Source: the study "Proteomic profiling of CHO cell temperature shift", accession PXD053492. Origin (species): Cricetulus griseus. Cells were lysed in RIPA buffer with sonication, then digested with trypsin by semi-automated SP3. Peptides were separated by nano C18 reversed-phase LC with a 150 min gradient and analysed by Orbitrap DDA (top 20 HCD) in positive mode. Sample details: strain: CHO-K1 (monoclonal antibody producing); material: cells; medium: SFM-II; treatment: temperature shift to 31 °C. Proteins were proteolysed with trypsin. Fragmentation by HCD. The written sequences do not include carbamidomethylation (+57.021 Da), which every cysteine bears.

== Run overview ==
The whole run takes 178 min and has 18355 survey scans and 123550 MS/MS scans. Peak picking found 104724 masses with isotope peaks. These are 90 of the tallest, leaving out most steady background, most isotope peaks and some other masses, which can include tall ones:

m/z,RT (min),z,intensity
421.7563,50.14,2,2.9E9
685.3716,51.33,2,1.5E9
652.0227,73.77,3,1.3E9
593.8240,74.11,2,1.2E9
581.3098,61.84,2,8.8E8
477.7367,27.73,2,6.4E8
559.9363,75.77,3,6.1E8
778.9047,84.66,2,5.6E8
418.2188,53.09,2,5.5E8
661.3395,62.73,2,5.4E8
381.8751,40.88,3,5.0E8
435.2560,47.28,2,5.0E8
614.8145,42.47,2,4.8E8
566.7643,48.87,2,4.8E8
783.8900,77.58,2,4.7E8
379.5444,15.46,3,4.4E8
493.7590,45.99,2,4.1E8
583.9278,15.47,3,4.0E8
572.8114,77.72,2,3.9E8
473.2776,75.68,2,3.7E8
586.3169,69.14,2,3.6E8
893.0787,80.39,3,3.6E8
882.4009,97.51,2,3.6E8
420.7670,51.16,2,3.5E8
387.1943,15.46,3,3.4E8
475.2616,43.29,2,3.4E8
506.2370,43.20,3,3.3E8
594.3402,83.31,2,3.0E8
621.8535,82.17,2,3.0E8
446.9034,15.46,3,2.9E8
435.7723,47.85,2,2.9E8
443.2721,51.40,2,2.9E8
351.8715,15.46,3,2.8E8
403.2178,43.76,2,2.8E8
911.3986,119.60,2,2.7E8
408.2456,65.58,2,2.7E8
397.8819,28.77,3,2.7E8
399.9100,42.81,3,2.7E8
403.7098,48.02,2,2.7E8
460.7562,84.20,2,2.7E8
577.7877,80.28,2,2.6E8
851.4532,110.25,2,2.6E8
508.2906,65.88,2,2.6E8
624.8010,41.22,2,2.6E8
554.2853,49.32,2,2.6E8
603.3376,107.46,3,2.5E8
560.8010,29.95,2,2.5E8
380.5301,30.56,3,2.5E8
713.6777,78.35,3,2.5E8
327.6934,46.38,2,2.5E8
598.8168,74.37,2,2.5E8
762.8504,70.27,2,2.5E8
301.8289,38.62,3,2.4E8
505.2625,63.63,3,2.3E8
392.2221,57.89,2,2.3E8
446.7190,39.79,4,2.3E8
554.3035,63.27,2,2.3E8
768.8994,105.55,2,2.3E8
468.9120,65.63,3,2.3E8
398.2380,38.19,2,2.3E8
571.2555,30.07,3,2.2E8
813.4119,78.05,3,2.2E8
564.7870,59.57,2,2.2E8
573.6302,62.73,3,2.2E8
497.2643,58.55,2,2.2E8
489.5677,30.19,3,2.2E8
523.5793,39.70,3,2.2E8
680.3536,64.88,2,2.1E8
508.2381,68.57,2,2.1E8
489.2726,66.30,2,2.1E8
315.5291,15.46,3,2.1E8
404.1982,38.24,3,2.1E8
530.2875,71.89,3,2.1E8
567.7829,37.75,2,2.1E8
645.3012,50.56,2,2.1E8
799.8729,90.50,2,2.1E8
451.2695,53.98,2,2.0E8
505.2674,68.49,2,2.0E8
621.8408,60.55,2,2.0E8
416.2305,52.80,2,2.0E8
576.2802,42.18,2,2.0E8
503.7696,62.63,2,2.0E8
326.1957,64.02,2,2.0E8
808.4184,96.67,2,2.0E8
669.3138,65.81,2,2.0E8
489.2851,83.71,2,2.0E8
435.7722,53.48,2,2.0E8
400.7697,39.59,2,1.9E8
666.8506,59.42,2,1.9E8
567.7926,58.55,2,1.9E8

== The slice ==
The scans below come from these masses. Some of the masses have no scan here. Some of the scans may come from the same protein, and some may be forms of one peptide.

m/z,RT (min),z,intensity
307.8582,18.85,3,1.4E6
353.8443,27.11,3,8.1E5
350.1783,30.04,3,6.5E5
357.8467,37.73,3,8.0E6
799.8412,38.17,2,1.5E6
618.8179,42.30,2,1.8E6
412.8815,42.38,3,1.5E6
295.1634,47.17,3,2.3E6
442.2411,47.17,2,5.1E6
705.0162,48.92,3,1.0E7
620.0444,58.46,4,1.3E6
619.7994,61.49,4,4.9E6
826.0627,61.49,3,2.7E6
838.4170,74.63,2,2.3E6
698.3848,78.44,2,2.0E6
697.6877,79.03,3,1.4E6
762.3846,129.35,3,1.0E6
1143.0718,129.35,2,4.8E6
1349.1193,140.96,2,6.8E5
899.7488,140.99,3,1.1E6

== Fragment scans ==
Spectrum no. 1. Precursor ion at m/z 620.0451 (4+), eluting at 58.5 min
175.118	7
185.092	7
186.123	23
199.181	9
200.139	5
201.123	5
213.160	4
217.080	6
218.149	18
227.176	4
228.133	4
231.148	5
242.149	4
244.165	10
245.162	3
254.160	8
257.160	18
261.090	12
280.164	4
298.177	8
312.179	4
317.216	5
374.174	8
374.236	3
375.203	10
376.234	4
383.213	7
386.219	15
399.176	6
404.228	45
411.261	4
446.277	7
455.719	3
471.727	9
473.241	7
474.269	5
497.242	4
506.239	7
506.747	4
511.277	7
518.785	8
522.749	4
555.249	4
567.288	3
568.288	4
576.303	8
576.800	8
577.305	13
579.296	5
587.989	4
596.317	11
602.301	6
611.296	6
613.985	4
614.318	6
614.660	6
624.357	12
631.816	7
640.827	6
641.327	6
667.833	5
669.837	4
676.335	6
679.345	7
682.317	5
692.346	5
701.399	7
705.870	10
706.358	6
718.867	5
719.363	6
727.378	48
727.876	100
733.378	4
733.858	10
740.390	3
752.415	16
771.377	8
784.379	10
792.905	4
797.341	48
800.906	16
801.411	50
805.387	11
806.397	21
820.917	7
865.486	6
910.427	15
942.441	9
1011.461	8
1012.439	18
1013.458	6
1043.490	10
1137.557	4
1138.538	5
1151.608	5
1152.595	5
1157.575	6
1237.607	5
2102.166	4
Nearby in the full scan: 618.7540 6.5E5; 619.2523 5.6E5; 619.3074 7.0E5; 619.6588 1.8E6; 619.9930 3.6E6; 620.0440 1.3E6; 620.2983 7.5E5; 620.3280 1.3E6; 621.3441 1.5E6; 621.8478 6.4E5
Suggested sequence: RPSPEDDLTDAEN[Deamidated]GNIQLQAHR (confident)
Peak annotations: 175.118 y1 | 254.160 b2 | 312.179 y2 | 383.213 y3 | 399.176 b7++ | 455.719 b8++ | 497.242 b9-H2O++ | 506.239 b9++ | 511.277 y4 | 518.785 y9++ | 555.249 b10-NH3++ | 567.288 b5 | 576.303 y10++ | 576.800 y10++ isotope | 624.357 y5 | 631.816 y11-H2O++ | 640.827 y11++ | 641.327 y11++ isotope | 667.833 y12-NH3++ | 676.335 y12++ | 682.317 b6 | 733.858 y13++ | 752.415 y6 | 784.379 y14++ | 797.341 b7 | 865.486 y7 | 910.427 b8 | 1011.461 b9 | 1151.608 y10

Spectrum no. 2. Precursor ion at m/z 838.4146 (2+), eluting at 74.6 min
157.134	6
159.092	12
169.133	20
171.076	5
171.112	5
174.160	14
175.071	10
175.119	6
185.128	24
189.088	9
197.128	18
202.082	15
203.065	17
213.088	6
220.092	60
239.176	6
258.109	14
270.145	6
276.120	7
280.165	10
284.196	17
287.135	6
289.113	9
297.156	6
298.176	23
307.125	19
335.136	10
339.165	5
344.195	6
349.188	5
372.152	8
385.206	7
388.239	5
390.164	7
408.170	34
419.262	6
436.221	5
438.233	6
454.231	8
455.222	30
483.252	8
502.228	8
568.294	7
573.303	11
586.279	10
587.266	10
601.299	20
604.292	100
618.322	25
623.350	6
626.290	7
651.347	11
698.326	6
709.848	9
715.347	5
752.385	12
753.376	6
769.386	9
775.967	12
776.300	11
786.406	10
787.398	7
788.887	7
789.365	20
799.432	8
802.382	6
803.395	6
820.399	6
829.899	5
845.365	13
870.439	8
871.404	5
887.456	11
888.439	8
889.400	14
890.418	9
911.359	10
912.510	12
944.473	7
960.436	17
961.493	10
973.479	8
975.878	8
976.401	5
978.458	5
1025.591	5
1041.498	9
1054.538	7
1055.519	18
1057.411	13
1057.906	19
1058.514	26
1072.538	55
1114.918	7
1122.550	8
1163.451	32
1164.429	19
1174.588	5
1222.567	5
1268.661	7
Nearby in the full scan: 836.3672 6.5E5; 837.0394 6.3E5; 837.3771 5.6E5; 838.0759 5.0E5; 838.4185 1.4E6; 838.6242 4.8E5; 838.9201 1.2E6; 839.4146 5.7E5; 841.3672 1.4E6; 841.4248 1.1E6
Suggested sequence: LAVYGNPATGQPVTSSN (confident)
Peak annotations: 157.134 a2 | 169.133 int(PV-CO) | 171.076 int(TS-H2O) | 171.112 int(AV) | 175.071 int(SS) | 185.128 b2 | 189.088 int(TS) | 197.128 int(PV) | 202.082 y2-H2O | 203.065 y2-NH3 | 220.092 y2 | 258.109 int(TSS-H2O) | 270.145 int(PAT) | 276.120 int(TSS) | 280.165 int(PVT-H2O) | 284.196 b3 | 287.135 int(TGQ) | 289.113 y3-H2O | 298.176 int(PVT) | 307.125 y3 | 335.136 int(YGN) | 385.206 int(PVTS) | 390.164 y4-H2O | 408.170 y4 | 455.222 int(PATGQ) | 586.279 y6-H2O | 587.266 y6-NH3 | 601.299 b6-NH3 | 604.292 y6 | 618.322 b6 | 769.386 b8-NH3 | 786.406 b8 | 789.365 y8 | 829.899 precursor-NH3++ | 870.439 b9-NH3 | 887.456 b9 | 890.418 y9 | 944.473 b10 | 1054.538 b11-H2O | 1055.519 b11-NH3 | 1058.514 y11 | 1072.538 b11 | 1268.661 b13

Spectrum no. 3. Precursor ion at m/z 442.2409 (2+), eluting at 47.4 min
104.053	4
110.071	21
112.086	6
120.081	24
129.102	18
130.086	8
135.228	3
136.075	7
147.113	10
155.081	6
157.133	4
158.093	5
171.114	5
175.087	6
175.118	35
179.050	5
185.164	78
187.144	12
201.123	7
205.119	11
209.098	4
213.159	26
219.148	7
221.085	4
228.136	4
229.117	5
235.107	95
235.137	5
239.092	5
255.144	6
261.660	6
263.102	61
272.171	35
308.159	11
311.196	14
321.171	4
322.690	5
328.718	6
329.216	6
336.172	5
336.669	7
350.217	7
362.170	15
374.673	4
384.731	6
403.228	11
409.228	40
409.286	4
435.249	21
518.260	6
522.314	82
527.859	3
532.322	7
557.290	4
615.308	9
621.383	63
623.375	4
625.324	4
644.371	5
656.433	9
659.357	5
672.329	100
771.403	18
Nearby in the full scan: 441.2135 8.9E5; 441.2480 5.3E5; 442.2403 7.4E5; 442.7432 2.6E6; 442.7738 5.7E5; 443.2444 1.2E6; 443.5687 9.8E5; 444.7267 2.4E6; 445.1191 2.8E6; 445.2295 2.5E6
Suggested sequence: DFVLHPR (confident)
Peak annotations: 110.071 imm(H) | 112.086 imm(R-NH3) | 120.081 imm(F) | 158.093 y1-NH3 | 175.118 y1 | 185.164 int(VL-CO) | 213.159 int(VL) | 235.107 a2 | 255.144 y2-NH3 | 261.660 y4++ | 263.102 b2 | 272.171 y2 | 311.196 y5++ | 350.217 int(VLH) | 362.170 b3 | 384.731 y6++ | 409.228 y3 | 522.314 y4 | 621.383 y5

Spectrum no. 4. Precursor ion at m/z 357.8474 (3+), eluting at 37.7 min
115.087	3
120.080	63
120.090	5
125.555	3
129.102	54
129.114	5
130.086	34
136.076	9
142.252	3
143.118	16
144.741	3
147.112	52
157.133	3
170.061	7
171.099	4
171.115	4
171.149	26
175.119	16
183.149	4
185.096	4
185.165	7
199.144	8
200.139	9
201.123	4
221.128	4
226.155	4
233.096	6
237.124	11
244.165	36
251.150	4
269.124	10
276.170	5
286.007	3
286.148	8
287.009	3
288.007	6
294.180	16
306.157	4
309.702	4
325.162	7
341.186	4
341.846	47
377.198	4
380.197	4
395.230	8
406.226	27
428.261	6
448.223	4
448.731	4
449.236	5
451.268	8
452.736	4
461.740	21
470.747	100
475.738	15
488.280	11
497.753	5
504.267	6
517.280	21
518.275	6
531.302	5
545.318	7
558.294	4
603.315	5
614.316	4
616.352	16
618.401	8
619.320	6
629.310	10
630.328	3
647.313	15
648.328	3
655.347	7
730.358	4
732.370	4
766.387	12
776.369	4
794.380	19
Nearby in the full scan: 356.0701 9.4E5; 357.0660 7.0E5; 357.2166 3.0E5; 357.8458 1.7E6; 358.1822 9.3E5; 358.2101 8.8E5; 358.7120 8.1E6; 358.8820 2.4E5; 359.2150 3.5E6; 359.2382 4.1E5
Suggested sequence: MERPYTFK (confident)
Peak annotations: 120.080 imm(F) | 129.102 y1-H2O | 129.114 imm(R) | 130.086 y1-NH3 | 136.076 imm(Y) | 147.112 y1 | 233.096 a2 | 276.170 y2-H2O | 294.180 y2 | 395.230 y3 | 406.226 y6++ | 461.740 y7-H2O++ | 470.747 y7++ | 558.294 y4 | 655.347 y5

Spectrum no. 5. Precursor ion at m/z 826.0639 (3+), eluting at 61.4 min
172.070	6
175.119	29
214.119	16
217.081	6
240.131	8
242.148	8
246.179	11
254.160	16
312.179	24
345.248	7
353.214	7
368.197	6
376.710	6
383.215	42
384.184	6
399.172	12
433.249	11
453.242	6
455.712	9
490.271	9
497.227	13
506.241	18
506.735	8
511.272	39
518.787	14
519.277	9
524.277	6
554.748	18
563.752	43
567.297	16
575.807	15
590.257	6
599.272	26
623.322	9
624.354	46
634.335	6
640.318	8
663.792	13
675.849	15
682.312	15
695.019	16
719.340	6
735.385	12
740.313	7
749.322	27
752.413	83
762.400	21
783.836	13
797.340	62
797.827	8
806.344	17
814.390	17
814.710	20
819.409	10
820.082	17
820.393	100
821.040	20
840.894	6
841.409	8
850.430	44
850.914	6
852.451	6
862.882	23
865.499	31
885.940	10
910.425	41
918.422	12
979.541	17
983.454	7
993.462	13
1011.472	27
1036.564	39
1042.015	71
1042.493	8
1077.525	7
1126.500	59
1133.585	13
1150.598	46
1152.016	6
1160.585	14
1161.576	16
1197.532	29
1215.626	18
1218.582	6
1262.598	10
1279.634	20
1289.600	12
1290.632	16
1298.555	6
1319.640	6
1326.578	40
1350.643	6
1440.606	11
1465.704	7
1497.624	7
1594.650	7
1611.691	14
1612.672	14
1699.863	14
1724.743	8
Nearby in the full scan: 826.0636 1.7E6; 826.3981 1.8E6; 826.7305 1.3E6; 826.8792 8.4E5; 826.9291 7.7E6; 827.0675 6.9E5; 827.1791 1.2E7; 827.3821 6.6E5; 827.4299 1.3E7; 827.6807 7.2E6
Compared with scan 1, this peptide measures about 0.98 Da lighter. Recurring here: that scan's y1, y2, y3, y4, y5, y6, y7 and y9++. Shifted by that mass, divided by the ion's charge: that scan's y10++ to 575.807, y12++ to 675.849.
Suggested sequence: RPSPEDDLTDAENGNIQLQAHR (confident)
Peak annotations: 172.070 int(NG) | 175.119 y1 | 217.081 int(TD) | 242.148 int(IQ) | 254.160 b2 | 312.179 y2 | 368.197 y6-NH3++ | 376.710 y6++ | 383.215 y3 | 399.172 b7++ | 433.249 y7++ | 455.712 b8++ | 490.271 y8++ | 497.227 b9-H2O++ | 506.241 b9++ | 511.272 y4 | 518.787 y9++ | 554.748 b10-H2O++ | 563.752 b10++ | 567.297 b5 | 575.807 y10++ | 590.257 b11-H2O++ | 599.272 b11++ | 624.354 y5 | 640.318 y11++ | 663.792 b12++ | 675.849 y12++ | 682.312 b6 | 735.385 y6-NH3 | 740.313 b14-H2O++ | 749.322 b14++ | 752.413 y6 | 797.340 b7 | 797.827 b15-NH3++ | 806.344 b15++ | 820.393 precursor-NH3+++ | 862.882 b16++ | 865.499 y7 | 910.425 b8 | 918.422 b17-NH3++ | 979.541 y8 | 983.454 b18++ | 993.462 b9-H2O | 1011.472 b9 | 1036.564 y9 | 1126.500 b10 | 1133.585 y10-NH3 | 1150.598 y10 | 1152.016 y21-NH3++ | 1197.532 b11 | 1279.634 y11 | 1326.578 b12 | 1440.606 b13 | 1465.704 y13 | 1497.624 b14 | 1594.650 b15-NH3 | 1611.691 b15 | 1724.743 b16

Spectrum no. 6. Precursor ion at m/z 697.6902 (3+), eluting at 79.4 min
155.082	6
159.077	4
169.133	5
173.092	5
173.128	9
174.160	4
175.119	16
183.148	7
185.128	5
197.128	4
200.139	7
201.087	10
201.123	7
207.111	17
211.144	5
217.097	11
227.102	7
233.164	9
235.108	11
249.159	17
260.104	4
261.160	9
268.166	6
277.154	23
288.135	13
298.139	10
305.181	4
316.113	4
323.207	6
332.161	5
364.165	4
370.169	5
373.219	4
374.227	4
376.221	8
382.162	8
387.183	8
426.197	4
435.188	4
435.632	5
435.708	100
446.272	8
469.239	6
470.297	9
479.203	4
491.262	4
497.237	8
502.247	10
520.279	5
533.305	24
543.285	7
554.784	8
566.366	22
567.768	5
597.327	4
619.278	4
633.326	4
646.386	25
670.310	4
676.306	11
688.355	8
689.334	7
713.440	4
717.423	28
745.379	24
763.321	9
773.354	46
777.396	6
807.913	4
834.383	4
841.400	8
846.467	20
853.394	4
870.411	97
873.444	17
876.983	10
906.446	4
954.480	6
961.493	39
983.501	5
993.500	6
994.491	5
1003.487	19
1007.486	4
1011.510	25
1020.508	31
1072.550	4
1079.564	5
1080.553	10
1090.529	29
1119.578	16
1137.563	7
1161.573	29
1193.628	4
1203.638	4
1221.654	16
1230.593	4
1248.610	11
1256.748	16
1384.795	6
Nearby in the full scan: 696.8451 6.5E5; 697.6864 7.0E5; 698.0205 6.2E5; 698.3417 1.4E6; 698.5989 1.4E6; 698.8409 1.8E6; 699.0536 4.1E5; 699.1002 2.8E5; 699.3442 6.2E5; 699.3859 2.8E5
Suggested sequence: AKTPVDNDLGPLPPGWEER (probable)
Peak annotations: 175.119 y1 | 200.139 b2 | 249.159 b5++ | 268.166 int(LGP) | 387.183 y6++ | 426.197 int(PVDN) | 435.708 y7++ | 469.239 b9-NH3++ | 554.784 b11++ | 619.278 y4 | 676.306 y5 | 773.354 y6 | 841.400 b8 | 853.394 y7-NH3 | 870.411 y7 | 954.480 b9 | 983.501 y8 | 993.500 b10-H2O | 994.491 b10-NH3 | 1011.510 b10 | 1080.553 y9 | 1119.578 y10-H2O | 1137.563 y10 | 1203.638 b12-H2O | 1221.654 b12
Further peaks fit a co-eluting peptide: IYVFQGEAAEIR, charge 2, m/z 698.36; its peaks: 277.154 b2 | 376.221 b3 | 745.379 y7 | 873.444 y8 | 1020.508 y9

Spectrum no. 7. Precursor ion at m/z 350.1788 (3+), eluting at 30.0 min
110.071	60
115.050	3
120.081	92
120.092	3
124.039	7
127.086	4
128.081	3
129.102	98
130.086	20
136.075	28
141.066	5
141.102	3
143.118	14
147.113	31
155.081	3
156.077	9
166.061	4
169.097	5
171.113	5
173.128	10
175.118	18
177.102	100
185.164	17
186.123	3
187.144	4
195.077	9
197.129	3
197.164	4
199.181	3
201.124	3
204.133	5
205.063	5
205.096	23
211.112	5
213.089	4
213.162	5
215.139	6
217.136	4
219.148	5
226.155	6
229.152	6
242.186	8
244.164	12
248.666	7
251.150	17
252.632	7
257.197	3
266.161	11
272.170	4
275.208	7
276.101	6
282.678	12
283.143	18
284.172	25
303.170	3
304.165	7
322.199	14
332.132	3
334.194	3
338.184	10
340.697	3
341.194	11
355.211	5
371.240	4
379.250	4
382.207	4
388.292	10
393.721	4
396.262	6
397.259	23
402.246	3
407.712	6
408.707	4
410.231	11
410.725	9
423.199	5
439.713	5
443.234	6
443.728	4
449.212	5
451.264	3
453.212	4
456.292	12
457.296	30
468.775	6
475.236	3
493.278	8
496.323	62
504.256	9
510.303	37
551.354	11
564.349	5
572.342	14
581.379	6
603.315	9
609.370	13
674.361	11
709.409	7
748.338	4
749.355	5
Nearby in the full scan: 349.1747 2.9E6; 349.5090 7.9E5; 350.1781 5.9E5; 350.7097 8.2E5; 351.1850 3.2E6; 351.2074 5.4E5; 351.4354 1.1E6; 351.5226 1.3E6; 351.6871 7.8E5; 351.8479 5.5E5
Suggested sequence: VAGM[Oxidation]AVYHGK (confident)
Peak annotations: 110.071 imm(H) | 129.102 y1-H2O | 130.086 y1-NH3 | 136.075 imm(Y) | 143.118 a2 | 147.113 y1 | 171.113 b2 | 186.123 y2-H2O | 204.133 y2 | 252.632 y4++ | 341.194 y3 | 382.207 b5-CH4SO | 407.712 y8-CH4SO++ | 423.199 b8++ | 439.713 y8++ | 443.234 y9-CH4SO++ | 475.236 y9++ | 504.256 y4 | 674.361 y6

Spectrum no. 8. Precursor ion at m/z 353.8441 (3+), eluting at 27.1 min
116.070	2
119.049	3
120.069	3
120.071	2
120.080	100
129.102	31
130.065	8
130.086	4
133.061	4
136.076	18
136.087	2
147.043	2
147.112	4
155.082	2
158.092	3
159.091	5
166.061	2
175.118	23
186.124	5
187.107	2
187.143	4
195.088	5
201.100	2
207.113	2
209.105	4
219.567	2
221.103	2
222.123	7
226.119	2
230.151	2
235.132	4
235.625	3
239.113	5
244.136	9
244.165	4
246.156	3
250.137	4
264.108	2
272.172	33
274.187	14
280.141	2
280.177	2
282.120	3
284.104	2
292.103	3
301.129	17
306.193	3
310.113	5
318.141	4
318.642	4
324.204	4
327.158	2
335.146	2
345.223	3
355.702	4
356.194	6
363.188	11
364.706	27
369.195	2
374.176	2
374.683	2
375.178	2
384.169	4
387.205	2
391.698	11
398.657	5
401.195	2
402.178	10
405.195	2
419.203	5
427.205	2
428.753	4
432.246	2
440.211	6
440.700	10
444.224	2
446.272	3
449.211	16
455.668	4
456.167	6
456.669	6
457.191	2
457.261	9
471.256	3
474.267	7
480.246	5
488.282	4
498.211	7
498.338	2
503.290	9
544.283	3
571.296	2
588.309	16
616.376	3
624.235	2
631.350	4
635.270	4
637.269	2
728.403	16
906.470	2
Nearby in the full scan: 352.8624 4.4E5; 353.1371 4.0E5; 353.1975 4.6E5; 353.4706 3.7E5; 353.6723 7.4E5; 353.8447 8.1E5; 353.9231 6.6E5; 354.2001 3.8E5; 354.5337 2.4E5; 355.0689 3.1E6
Suggested sequence: KTQWEDPR (probable)
Peak annotations: 158.092 y1-NH3 | 159.091 imm(W) | 175.118 y1 | 230.151 b2 | 272.172 y2 | 369.195 y3-H2O | 387.205 y3 | 544.283 b4

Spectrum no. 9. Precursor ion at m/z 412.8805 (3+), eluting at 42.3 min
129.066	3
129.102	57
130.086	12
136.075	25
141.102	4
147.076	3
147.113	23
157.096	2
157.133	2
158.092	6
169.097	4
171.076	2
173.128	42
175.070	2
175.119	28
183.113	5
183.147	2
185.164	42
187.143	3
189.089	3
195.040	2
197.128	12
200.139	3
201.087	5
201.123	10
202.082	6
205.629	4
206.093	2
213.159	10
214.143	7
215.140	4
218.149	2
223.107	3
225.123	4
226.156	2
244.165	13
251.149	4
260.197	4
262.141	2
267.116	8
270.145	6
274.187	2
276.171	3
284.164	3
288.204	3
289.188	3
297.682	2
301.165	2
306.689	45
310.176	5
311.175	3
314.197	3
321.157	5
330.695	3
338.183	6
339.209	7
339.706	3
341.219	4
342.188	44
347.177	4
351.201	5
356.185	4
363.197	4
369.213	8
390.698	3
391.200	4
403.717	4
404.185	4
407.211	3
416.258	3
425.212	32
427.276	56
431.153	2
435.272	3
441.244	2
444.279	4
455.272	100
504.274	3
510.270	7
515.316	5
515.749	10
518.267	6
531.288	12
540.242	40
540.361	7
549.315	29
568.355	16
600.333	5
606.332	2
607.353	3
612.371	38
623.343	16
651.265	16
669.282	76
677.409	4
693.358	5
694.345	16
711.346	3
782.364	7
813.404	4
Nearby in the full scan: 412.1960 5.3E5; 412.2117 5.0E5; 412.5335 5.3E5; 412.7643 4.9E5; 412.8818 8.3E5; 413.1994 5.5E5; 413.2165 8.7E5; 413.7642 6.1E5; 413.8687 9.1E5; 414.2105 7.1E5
Suggested sequence: RANILEDSYR (confident)
Peak annotations: 136.075 imm(Y) | 158.092 y1-NH3 | 175.119 y1 | 276.171 b5-NH3++ | 314.197 a3 | 321.157 y2-NH3 | 338.183 y2 | 341.219 int(NIL) | 342.188 b3 | 407.211 precursor-NH3+++ | 425.212 y3 | 427.276 a4 | 455.272 b4 | 540.242 y4 | 540.361 a5 | 568.355 b5 | 651.265 y5-H2O | 669.282 y5 | 782.364 y6

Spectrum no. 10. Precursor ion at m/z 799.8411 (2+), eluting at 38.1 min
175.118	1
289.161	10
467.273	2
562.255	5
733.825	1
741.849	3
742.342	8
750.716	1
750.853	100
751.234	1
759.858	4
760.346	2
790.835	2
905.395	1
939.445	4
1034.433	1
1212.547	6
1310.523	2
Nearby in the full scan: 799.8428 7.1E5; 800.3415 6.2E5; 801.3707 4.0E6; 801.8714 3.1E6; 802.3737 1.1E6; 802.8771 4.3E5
Suggested sequence: RQIS[Phospho]EEVDSADNR (probable)
Peak annotations: 175.118 y1 | 289.161 y2 | 467.273 b4-H3PO4 | 562.255 y5 | 750.853 precursor-H3PO4++ | 790.835 precursor-H2O++ | 905.395 y8 | 939.445 b8-H3PO4 | 1034.433 y9 | 1212.547 b11-H3PO4 | 1310.523 b11

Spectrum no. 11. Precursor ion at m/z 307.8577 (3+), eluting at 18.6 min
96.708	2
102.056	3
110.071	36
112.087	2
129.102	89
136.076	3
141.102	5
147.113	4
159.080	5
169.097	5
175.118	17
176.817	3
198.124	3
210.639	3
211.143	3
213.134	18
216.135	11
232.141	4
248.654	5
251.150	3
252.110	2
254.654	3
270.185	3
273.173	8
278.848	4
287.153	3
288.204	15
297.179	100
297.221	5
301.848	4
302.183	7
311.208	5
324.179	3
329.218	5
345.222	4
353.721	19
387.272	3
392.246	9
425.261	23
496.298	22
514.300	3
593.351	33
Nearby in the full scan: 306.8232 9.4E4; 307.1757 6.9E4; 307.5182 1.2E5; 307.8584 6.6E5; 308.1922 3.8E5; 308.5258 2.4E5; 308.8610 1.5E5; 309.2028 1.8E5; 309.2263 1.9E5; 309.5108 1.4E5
Suggested sequence: SKIPAHLR (confident)
Peak annotations: 110.071 imm(H) | 112.087 imm(R-NH3) | 141.102 int(PA-CO) | 169.097 int(PA) | 175.118 y1 | 198.124 b2-H2O | 211.143 int(IP) | 213.134 y3++ | 216.135 b2 | 248.654 y4++ | 251.150 int(HL) | 278.848 y7+++ | 288.204 y2 | 297.179 y5++ | 302.183 precursor-NH3+++ | 311.208 b3-H2O | 329.218 b3 | 353.721 y6++ | 425.261 y3 | 496.298 y4 | 593.351 y5

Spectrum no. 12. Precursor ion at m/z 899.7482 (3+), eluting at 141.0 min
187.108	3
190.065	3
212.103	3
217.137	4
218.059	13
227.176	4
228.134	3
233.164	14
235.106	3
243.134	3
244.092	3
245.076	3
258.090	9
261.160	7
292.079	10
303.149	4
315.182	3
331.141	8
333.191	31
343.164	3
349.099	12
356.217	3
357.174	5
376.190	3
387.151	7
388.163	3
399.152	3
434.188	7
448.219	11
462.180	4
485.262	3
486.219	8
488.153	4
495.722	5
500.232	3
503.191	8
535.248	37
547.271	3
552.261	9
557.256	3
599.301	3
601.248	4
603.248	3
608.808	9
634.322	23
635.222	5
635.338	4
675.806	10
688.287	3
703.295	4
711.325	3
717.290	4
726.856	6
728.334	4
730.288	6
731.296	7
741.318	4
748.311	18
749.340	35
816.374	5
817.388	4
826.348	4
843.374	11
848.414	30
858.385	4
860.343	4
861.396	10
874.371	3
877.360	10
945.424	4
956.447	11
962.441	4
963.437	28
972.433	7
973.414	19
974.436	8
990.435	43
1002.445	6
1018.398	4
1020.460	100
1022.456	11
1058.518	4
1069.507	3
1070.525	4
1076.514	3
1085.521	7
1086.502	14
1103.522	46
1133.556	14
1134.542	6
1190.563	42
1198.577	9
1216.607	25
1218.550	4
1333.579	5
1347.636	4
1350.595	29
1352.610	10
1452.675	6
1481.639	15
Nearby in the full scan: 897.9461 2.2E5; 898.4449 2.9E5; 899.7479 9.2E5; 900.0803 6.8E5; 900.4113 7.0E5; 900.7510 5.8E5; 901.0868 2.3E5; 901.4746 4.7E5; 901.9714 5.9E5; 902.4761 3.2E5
Suggested sequence: IFDENELELLMCGLGDVDVSDWK (confident)
Peak annotations: 187.108 int(VS) | 190.065 int(CG-CO) | 218.059 int(CG) | 227.176 int(LL) | 228.134 int(GLG) | 233.164 a2 | 243.134 int(EL) | 244.092 int(EN) | 245.076 int(DE) | 261.160 b2 | 292.079 int(MC) | 315.182 y2-H2O | 331.141 int(CGL) | 333.191 y2 | 349.099 int(MCG) | 356.217 int(LEL) | 357.174 int(NEL) | 376.190 b3 | 387.151 int(GDVD) | 388.163 int(CGLG) | 448.219 y3 | 462.180 int(LMCG) | 485.262 int(ELEL) | 486.219 int(ENEL) | 535.248 y4 | 634.322 y5 | 675.806 y12++ | 731.296 b6-NH3 | 741.318 y13++ | 748.311 b6 | 749.340 y6 | 843.374 b7-H2O | 848.414 y7 | 861.396 b7 | 945.424 y8-H2O | 962.441 a8 | 963.437 y8 | 972.433 b8-H2O | 973.414 b8-NH3 | 990.435 b8 | 1002.445 y9-H2O | 1020.460 y9 | 1085.521 b9-H2O | 1086.502 b9-NH3 | 1103.522 b9 | 1133.556 y10 | 1190.563 y11 | 1198.577 b10-H2O | 1216.607 b10 | 1333.579 y12-NH3 | 1347.636 b11 | 1350.595 y12 | 1481.639 y13

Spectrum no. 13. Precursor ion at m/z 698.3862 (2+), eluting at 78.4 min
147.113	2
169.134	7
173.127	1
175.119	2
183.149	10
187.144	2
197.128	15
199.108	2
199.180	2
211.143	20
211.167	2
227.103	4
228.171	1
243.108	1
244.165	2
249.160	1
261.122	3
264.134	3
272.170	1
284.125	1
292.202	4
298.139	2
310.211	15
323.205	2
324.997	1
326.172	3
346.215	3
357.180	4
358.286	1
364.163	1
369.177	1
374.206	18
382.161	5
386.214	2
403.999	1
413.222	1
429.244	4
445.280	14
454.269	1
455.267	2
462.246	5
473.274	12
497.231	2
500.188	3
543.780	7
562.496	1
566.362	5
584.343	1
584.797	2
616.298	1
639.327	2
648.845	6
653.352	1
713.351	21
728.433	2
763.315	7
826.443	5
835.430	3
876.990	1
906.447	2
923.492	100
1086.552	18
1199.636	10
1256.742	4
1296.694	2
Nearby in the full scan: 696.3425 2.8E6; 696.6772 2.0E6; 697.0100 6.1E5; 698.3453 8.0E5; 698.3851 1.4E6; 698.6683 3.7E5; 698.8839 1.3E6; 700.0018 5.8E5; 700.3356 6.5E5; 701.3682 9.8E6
Suggested sequence: VPLYPLPTENPR (confident)
Peak annotations: 169.134 a2 | 175.119 y1 | 183.149 int(PL-CO) | 197.128 b2 | 199.108 int(PT) | 211.143 int(PL) | 261.122 int(YP) | 272.170 y2 | 292.202 b3-H2O | 310.211 b3 | 357.180 y6++ | 374.206 int(PLY) | 386.214 y3 | 445.280 a4 | 455.267 b4-H2O | 462.246 y8++ | 473.274 b4 | 543.780 y9++ | 584.343 int(PLYPL) | 616.298 y5 | 648.845 y11++ | 713.351 y6 | 826.443 y7 | 923.492 y8 | 1086.552 y9 | 1199.636 y10 | 1296.694 y11

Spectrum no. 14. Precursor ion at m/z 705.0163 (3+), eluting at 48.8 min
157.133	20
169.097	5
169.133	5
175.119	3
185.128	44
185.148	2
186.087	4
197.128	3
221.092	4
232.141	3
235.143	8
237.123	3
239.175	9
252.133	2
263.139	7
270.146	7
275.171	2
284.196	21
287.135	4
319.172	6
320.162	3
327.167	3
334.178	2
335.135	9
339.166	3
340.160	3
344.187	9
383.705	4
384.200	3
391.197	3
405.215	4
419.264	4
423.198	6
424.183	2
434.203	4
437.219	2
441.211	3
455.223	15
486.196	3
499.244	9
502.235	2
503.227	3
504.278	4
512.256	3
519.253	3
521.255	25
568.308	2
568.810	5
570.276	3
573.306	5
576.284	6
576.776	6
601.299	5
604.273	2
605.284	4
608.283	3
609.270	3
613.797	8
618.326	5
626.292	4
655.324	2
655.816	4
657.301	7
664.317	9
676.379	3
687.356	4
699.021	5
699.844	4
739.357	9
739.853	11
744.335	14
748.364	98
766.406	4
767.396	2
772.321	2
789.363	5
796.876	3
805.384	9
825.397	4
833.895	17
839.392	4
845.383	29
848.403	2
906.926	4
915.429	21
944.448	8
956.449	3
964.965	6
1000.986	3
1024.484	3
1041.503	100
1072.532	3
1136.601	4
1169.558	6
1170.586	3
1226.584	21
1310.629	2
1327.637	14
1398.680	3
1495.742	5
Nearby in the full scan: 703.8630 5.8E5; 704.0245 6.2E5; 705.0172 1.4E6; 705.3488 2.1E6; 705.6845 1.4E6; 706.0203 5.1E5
Compared with scan 2, the neutral mass is about 437.21 Da heavier. Shared peaks include that scan's b2, b3, b6 and b11. Shifted by that mass: that scan's y2 to 657.301 (y6 here), y3 to 744.335 (y7 here), y4 to 845.383 (y8 here), y6 to 1041.503 (y10 here), y8 to 1226.584 (y12 here).
Suggested sequence: LAVYGNPATGQPVTSSNHSGR (confident)
Peak annotations: 157.133 a2 | 169.097 int(PA) | 169.133 int(PV-CO) | 175.119 y1 | 185.128 b2 | 186.087 int(GQ) | 197.128 int(PV) | 221.092 int(YG) | 232.141 y2 | 235.143 int(VY-CO) | 252.133 int(PAT-H2O) | 263.139 int(VY) | 270.146 int(PAT) | 284.196 b3 | 287.135 int(TGQ) | 319.172 y3 | 320.162 int(VYG) | 327.167 int(PATG) | 334.178 int(AVY) | 335.135 int(YGN) | 340.160 int(GNPA) | 391.197 int(AVYG) | 423.198 y8++ | 434.203 int(VYGN) | 455.223 int(PATGQ) | 504.278 b5 | 512.256 y10-H2O++ | 521.255 y10++ | 570.276 y5 | 576.284 y11-H2O++ | 576.776 y11-NH3++ | 601.299 b6-NH3 | 605.284 y12-NH3++ | 613.797 y12++ | 618.326 b6 | 655.324 y13-H2O++ | 655.816 y13-NH3++ | 657.301 y6 | 664.317 y13++ | 699.021 precursor-H2O+++ | 699.844 y14++ | 739.357 y15-H2O++ | 739.853 y15-NH3++ | 744.335 y7 | 748.364 y15++ | 796.876 y16-NH3++ | 805.384 y16++ | 825.397 y17-NH3++ | 833.895 y17++ | 845.383 y8 | 906.926 y18-NH3++ | 915.429 y18++ | 944.448 y9 | 956.449 y19-NH3++ | 964.965 y19++ | 1024.484 y10-NH3 | 1041.503 y10 | 1072.532 b11 | 1169.558 y11 | 1226.584 y12 | 1310.629 y13-NH3 | 1327.637 y13 | 1398.680 y14 | 1495.742 y15

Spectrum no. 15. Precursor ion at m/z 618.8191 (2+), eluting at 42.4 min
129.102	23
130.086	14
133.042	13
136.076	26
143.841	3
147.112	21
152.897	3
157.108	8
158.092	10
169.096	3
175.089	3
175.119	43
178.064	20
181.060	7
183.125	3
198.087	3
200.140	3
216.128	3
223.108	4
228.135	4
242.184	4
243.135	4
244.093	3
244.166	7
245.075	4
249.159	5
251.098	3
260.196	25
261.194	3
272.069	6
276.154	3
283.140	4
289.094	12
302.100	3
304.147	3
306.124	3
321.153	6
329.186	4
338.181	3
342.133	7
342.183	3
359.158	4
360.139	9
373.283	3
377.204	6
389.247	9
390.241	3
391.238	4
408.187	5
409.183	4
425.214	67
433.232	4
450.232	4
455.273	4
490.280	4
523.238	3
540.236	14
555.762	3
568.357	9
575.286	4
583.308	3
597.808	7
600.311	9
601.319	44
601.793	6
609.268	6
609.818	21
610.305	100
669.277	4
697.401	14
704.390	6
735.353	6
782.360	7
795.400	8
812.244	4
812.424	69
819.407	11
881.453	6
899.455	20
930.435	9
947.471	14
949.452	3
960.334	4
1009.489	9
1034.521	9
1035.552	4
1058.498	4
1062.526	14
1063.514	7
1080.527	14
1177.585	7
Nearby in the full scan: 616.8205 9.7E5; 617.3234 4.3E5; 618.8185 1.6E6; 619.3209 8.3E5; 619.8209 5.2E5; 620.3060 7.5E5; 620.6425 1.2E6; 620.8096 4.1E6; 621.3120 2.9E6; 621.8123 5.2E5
Same neutral mass as scan 9, in a different charge state and at about the same time. The peaks in common include that scan's b4, b5, y1, y2, y3, y4, y5 and y6.
Suggested sequence: RANILEDSYR (confident)
Peak annotations: 136.076 imm(Y) | 157.108 y1-H2O | 158.092 y1-NH3 | 175.119 y1 | 200.140 int(NI-CO) | 228.135 int(NI) | 243.135 int(LE) | 245.075 int(ED) | 321.153 y2-NH3 | 338.181 y2 | 342.183 b3 | 408.187 y3-NH3 | 425.214 y3 | 450.232 b8++ | 455.273 b4 | 540.236 y4 | 568.357 b5 | 609.818 precursor-H2O++ | 610.305 precursor-NH3++ | 669.277 y5 | 697.401 b6 | 782.360 y6 | 795.400 b7-NH3 | 812.424 b7 | 881.453 b8-H2O | 899.455 b8 | 1009.489 y8 | 1034.521 a9 | 1062.526 b9 | 1063.514 y9-NH3 | 1080.527 y9

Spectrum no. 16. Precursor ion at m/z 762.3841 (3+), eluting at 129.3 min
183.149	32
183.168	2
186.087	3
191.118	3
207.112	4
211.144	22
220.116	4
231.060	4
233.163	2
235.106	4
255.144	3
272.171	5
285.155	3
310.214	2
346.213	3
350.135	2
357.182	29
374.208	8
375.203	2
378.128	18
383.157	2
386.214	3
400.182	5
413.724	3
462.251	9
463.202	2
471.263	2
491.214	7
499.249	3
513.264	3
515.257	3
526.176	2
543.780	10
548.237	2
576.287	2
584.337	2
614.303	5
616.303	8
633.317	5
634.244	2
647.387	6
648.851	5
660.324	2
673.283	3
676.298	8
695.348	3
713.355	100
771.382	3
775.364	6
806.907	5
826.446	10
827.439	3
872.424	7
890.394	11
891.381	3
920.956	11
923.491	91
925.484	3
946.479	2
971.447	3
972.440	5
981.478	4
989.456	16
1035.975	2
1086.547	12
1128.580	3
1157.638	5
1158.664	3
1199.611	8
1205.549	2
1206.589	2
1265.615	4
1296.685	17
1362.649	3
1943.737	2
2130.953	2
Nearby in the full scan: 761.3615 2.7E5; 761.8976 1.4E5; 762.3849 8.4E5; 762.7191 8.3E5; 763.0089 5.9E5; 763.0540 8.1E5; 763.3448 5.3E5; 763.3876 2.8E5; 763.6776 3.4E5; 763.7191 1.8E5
Against scan 13, this peptide measures about 889.37 Da heavier. The peaks in common include scan 13's y6++, y7, y8, y8++, y9, y9++, y11 and y11++. Shifted by that mass: scan 13's b4 to 1362.649 (b12 here).
Suggested sequence: DDFLGQVDVPLYPLPTENPR (confident)
Peak annotations: 183.149 int(PL-CO) | 186.087 int(GQ) | 211.144 int(PL) | 231.060 b2 | 255.144 y2-NH3 | 272.171 y2 | 285.155 int(GQV) | 310.214 int(VPL) | 350.135 a3 | 357.182 y6++ | 374.208 int(PLY) | 378.128 b3 | 386.214 y3 | 400.182 int(GQVD) | 413.724 y7++ | 462.251 y8++ | 471.263 int(PLYP) | 491.214 b4 | 515.257 y4 | 543.780 y9++ | 548.237 b5 | 616.303 y5 | 648.851 y11++ | 676.298 b6 | 695.348 y6-H2O | 713.355 y6 | 775.364 b7 | 826.446 y7 | 890.394 b8 | 923.491 y8 | 971.447 b9-H2O | 972.440 b9-NH3 | 989.456 b9 | 1086.547 y9 | 1199.611 b11 | 1296.685 y11 | 1362.649 b12

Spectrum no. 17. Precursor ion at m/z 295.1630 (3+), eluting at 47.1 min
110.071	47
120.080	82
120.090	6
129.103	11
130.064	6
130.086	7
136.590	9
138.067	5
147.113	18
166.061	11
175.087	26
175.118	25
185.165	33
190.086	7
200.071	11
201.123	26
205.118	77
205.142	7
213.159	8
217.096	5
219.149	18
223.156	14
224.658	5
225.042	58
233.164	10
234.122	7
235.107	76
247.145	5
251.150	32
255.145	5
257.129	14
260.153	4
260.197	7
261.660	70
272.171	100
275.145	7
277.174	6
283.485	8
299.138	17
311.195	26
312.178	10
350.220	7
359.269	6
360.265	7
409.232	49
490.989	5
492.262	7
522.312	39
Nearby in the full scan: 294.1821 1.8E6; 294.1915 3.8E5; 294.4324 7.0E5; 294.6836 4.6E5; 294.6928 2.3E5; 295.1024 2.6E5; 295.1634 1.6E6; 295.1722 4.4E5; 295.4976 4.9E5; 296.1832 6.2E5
Same neutral mass as scan 3, at another charge and at about the same time. The peaks in common include that scan's y1, y2, y3, y4, y4++ and y5++.
Suggested sequence: DFVLHPR (confident)
Peak annotations: 110.071 imm(H) | 120.080 imm(F) | 136.590 y2++ | 175.118 y1 | 185.165 int(VL-CO) | 205.118 y3++ | 213.159 int(VL) | 219.149 int(FV-CO) | 223.156 int(LH-CO) | 235.107 a2 | 247.145 int(FV) | 251.150 int(LH) | 255.145 y2-NH3 | 261.660 y4++ | 272.171 y2 | 311.195 y5++ | 350.220 int(VLH) | 409.232 y3 | 522.312 y4

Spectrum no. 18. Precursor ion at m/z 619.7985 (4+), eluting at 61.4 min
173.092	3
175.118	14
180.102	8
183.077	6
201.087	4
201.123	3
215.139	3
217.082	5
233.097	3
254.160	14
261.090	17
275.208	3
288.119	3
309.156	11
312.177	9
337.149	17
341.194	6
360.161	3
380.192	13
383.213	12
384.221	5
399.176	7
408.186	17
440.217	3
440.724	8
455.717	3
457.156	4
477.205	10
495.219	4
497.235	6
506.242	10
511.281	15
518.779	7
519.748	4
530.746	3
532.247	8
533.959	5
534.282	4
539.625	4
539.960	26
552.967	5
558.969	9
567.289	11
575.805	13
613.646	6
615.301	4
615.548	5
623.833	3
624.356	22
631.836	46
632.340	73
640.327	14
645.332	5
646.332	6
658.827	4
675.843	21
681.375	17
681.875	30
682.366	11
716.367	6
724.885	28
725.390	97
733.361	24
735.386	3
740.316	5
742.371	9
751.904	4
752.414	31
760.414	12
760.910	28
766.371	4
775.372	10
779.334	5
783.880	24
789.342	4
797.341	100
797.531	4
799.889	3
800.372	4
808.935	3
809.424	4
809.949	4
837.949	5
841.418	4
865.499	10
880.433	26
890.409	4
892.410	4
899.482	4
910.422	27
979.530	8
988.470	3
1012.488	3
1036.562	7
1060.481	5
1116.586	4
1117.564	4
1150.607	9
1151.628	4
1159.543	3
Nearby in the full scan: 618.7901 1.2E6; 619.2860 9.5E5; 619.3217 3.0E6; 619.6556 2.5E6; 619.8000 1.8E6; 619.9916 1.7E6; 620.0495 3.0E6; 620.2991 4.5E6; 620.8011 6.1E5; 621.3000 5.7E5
Same neutral mass as scan 5, in a different charge state and at about the same time. Shared peaks include scan 5's y7, y8, y9, y9++, y10, y10++, y11++ and y12++.
Suggested sequence: RPSPEDDLTDAENGNIQLQAHR (confident)
Peak annotations: 175.118 y1 | 254.160 b2 | 288.119 int(TDA) | 312.177 y2 | 341.194 b3 | 383.213 y3 | 399.176 b7++ | 455.717 b8++ | 457.156 int(PEDD) | 497.235 b9-H2O++ | 506.242 b9++ | 518.779 y9++ | 567.289 b5 | 575.805 y10++ | 615.301 precursor-H2O++++ | 615.548 precursor-NH3++++ | 624.356 y5 | 640.327 y11++ | 675.843 y12++ | 733.361 y13++ | 735.386 y6-NH3 | 740.316 b14-H2O++ | 752.414 y6 | 775.372 y14-NH3++ | 779.334 b7-H2O | 783.880 y14++ | 797.341 b7 | 865.499 y7 | 892.410 b8-H2O | 910.422 b8 | 979.530 y8 | 1036.562 y9 | 1150.607 y10

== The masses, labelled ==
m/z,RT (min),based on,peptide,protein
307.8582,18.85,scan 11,SKIPAHLR,E3 ubiquitin-protein ligase (A0A8C2N3Q8)
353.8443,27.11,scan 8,KTQWEDPR,E3 ubiquitin-protein ligase (A0A8C2N3Q8)
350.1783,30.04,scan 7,VAGM[Oxidation]AVYHGK,E3 ubiquitin-protein ligase (A0A8C2N3Q8)
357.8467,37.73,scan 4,MERPYTFK,E3 ubiquitin-protein ligase (A0A8C2N3Q8)
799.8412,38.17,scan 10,RQIS[Phospho]EEVDSADNR,E3 ubiquitin-protein ligase (A0A8C2N3Q8)
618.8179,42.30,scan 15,RANILEDSYR,E3 ubiquitin-protein ligase (A0A8C2N3Q8)
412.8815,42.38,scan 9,RANILEDSYR,E3 ubiquitin-protein ligase (A0A8C2N3Q8)
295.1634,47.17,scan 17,DFVLHPR,E3 ubiquitin-protein ligase (A0A8C2N3Q8)
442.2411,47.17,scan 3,DFVLHPR,E3 ubiquitin-protein ligase (A0A8C2N3Q8)
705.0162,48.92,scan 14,LAVYGNPATGQPVTSSNHSGR,E3 ubiquitin-protein ligase (A0A8C2N3Q8)
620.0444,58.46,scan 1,RPSPEDDLTDAEN[Deamidated]GNIQLQAHR,E3 ubiquitin-protein ligase (A0A8C2N3Q8)
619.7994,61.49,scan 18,RPSPEDDLTDAENGNIQLQAHR,E3 ubiquitin-protein ligase (A0A8C2N3Q8)
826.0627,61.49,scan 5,RPSPEDDLTDAENGNIQLQAHR,E3 ubiquitin-protein ligase (A0A8C2N3Q8)
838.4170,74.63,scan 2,LAVYGNPATGQPVTSSN,E3 ubiquitin-protein ligase (A0A8C2N3Q8)
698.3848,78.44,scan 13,VPLYPLPTENPR,E3 ubiquitin-protein ligase (A0A8C2N3Q8)
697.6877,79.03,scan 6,AKTPVDNDLGPLPPGWEER,E3 ubiquitin-protein ligase (A0A8C2N3Q8)
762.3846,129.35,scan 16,DDFLGQVDVPLYPLPTENPR,E3 ubiquitin-protein ligase (A0A8C2N3Q8)
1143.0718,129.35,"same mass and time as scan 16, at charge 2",DDFLGQVDVPLYPLPTENPR,E3 ubiquitin-protein ligase (A0A8C2N3Q8)
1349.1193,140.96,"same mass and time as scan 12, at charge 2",IFDENELELLMCGLGDVDVSDWK,E3 ubiquitin-protein ligase (A0A8C2N3Q8)
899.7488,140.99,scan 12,IFDENELELLMCGLGDVDVSDWK,E3 ubiquitin-protein ligase (A0A8C2N3Q8)

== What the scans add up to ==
- Scans 1, 2, 3, 4, 5, 6, 7, 8, 9, 10, 11, 12, 13, 14, 15, 16, 17 and 18: 14 peptides of E3 ubiquitin-protein ligase (A0A8C2N3Q8). These scans cover residues 156-190, 277-298, 304-316, 360-380, 442-468, 484-491, 535-544, 627-636 and 753-775 of its 886 residues.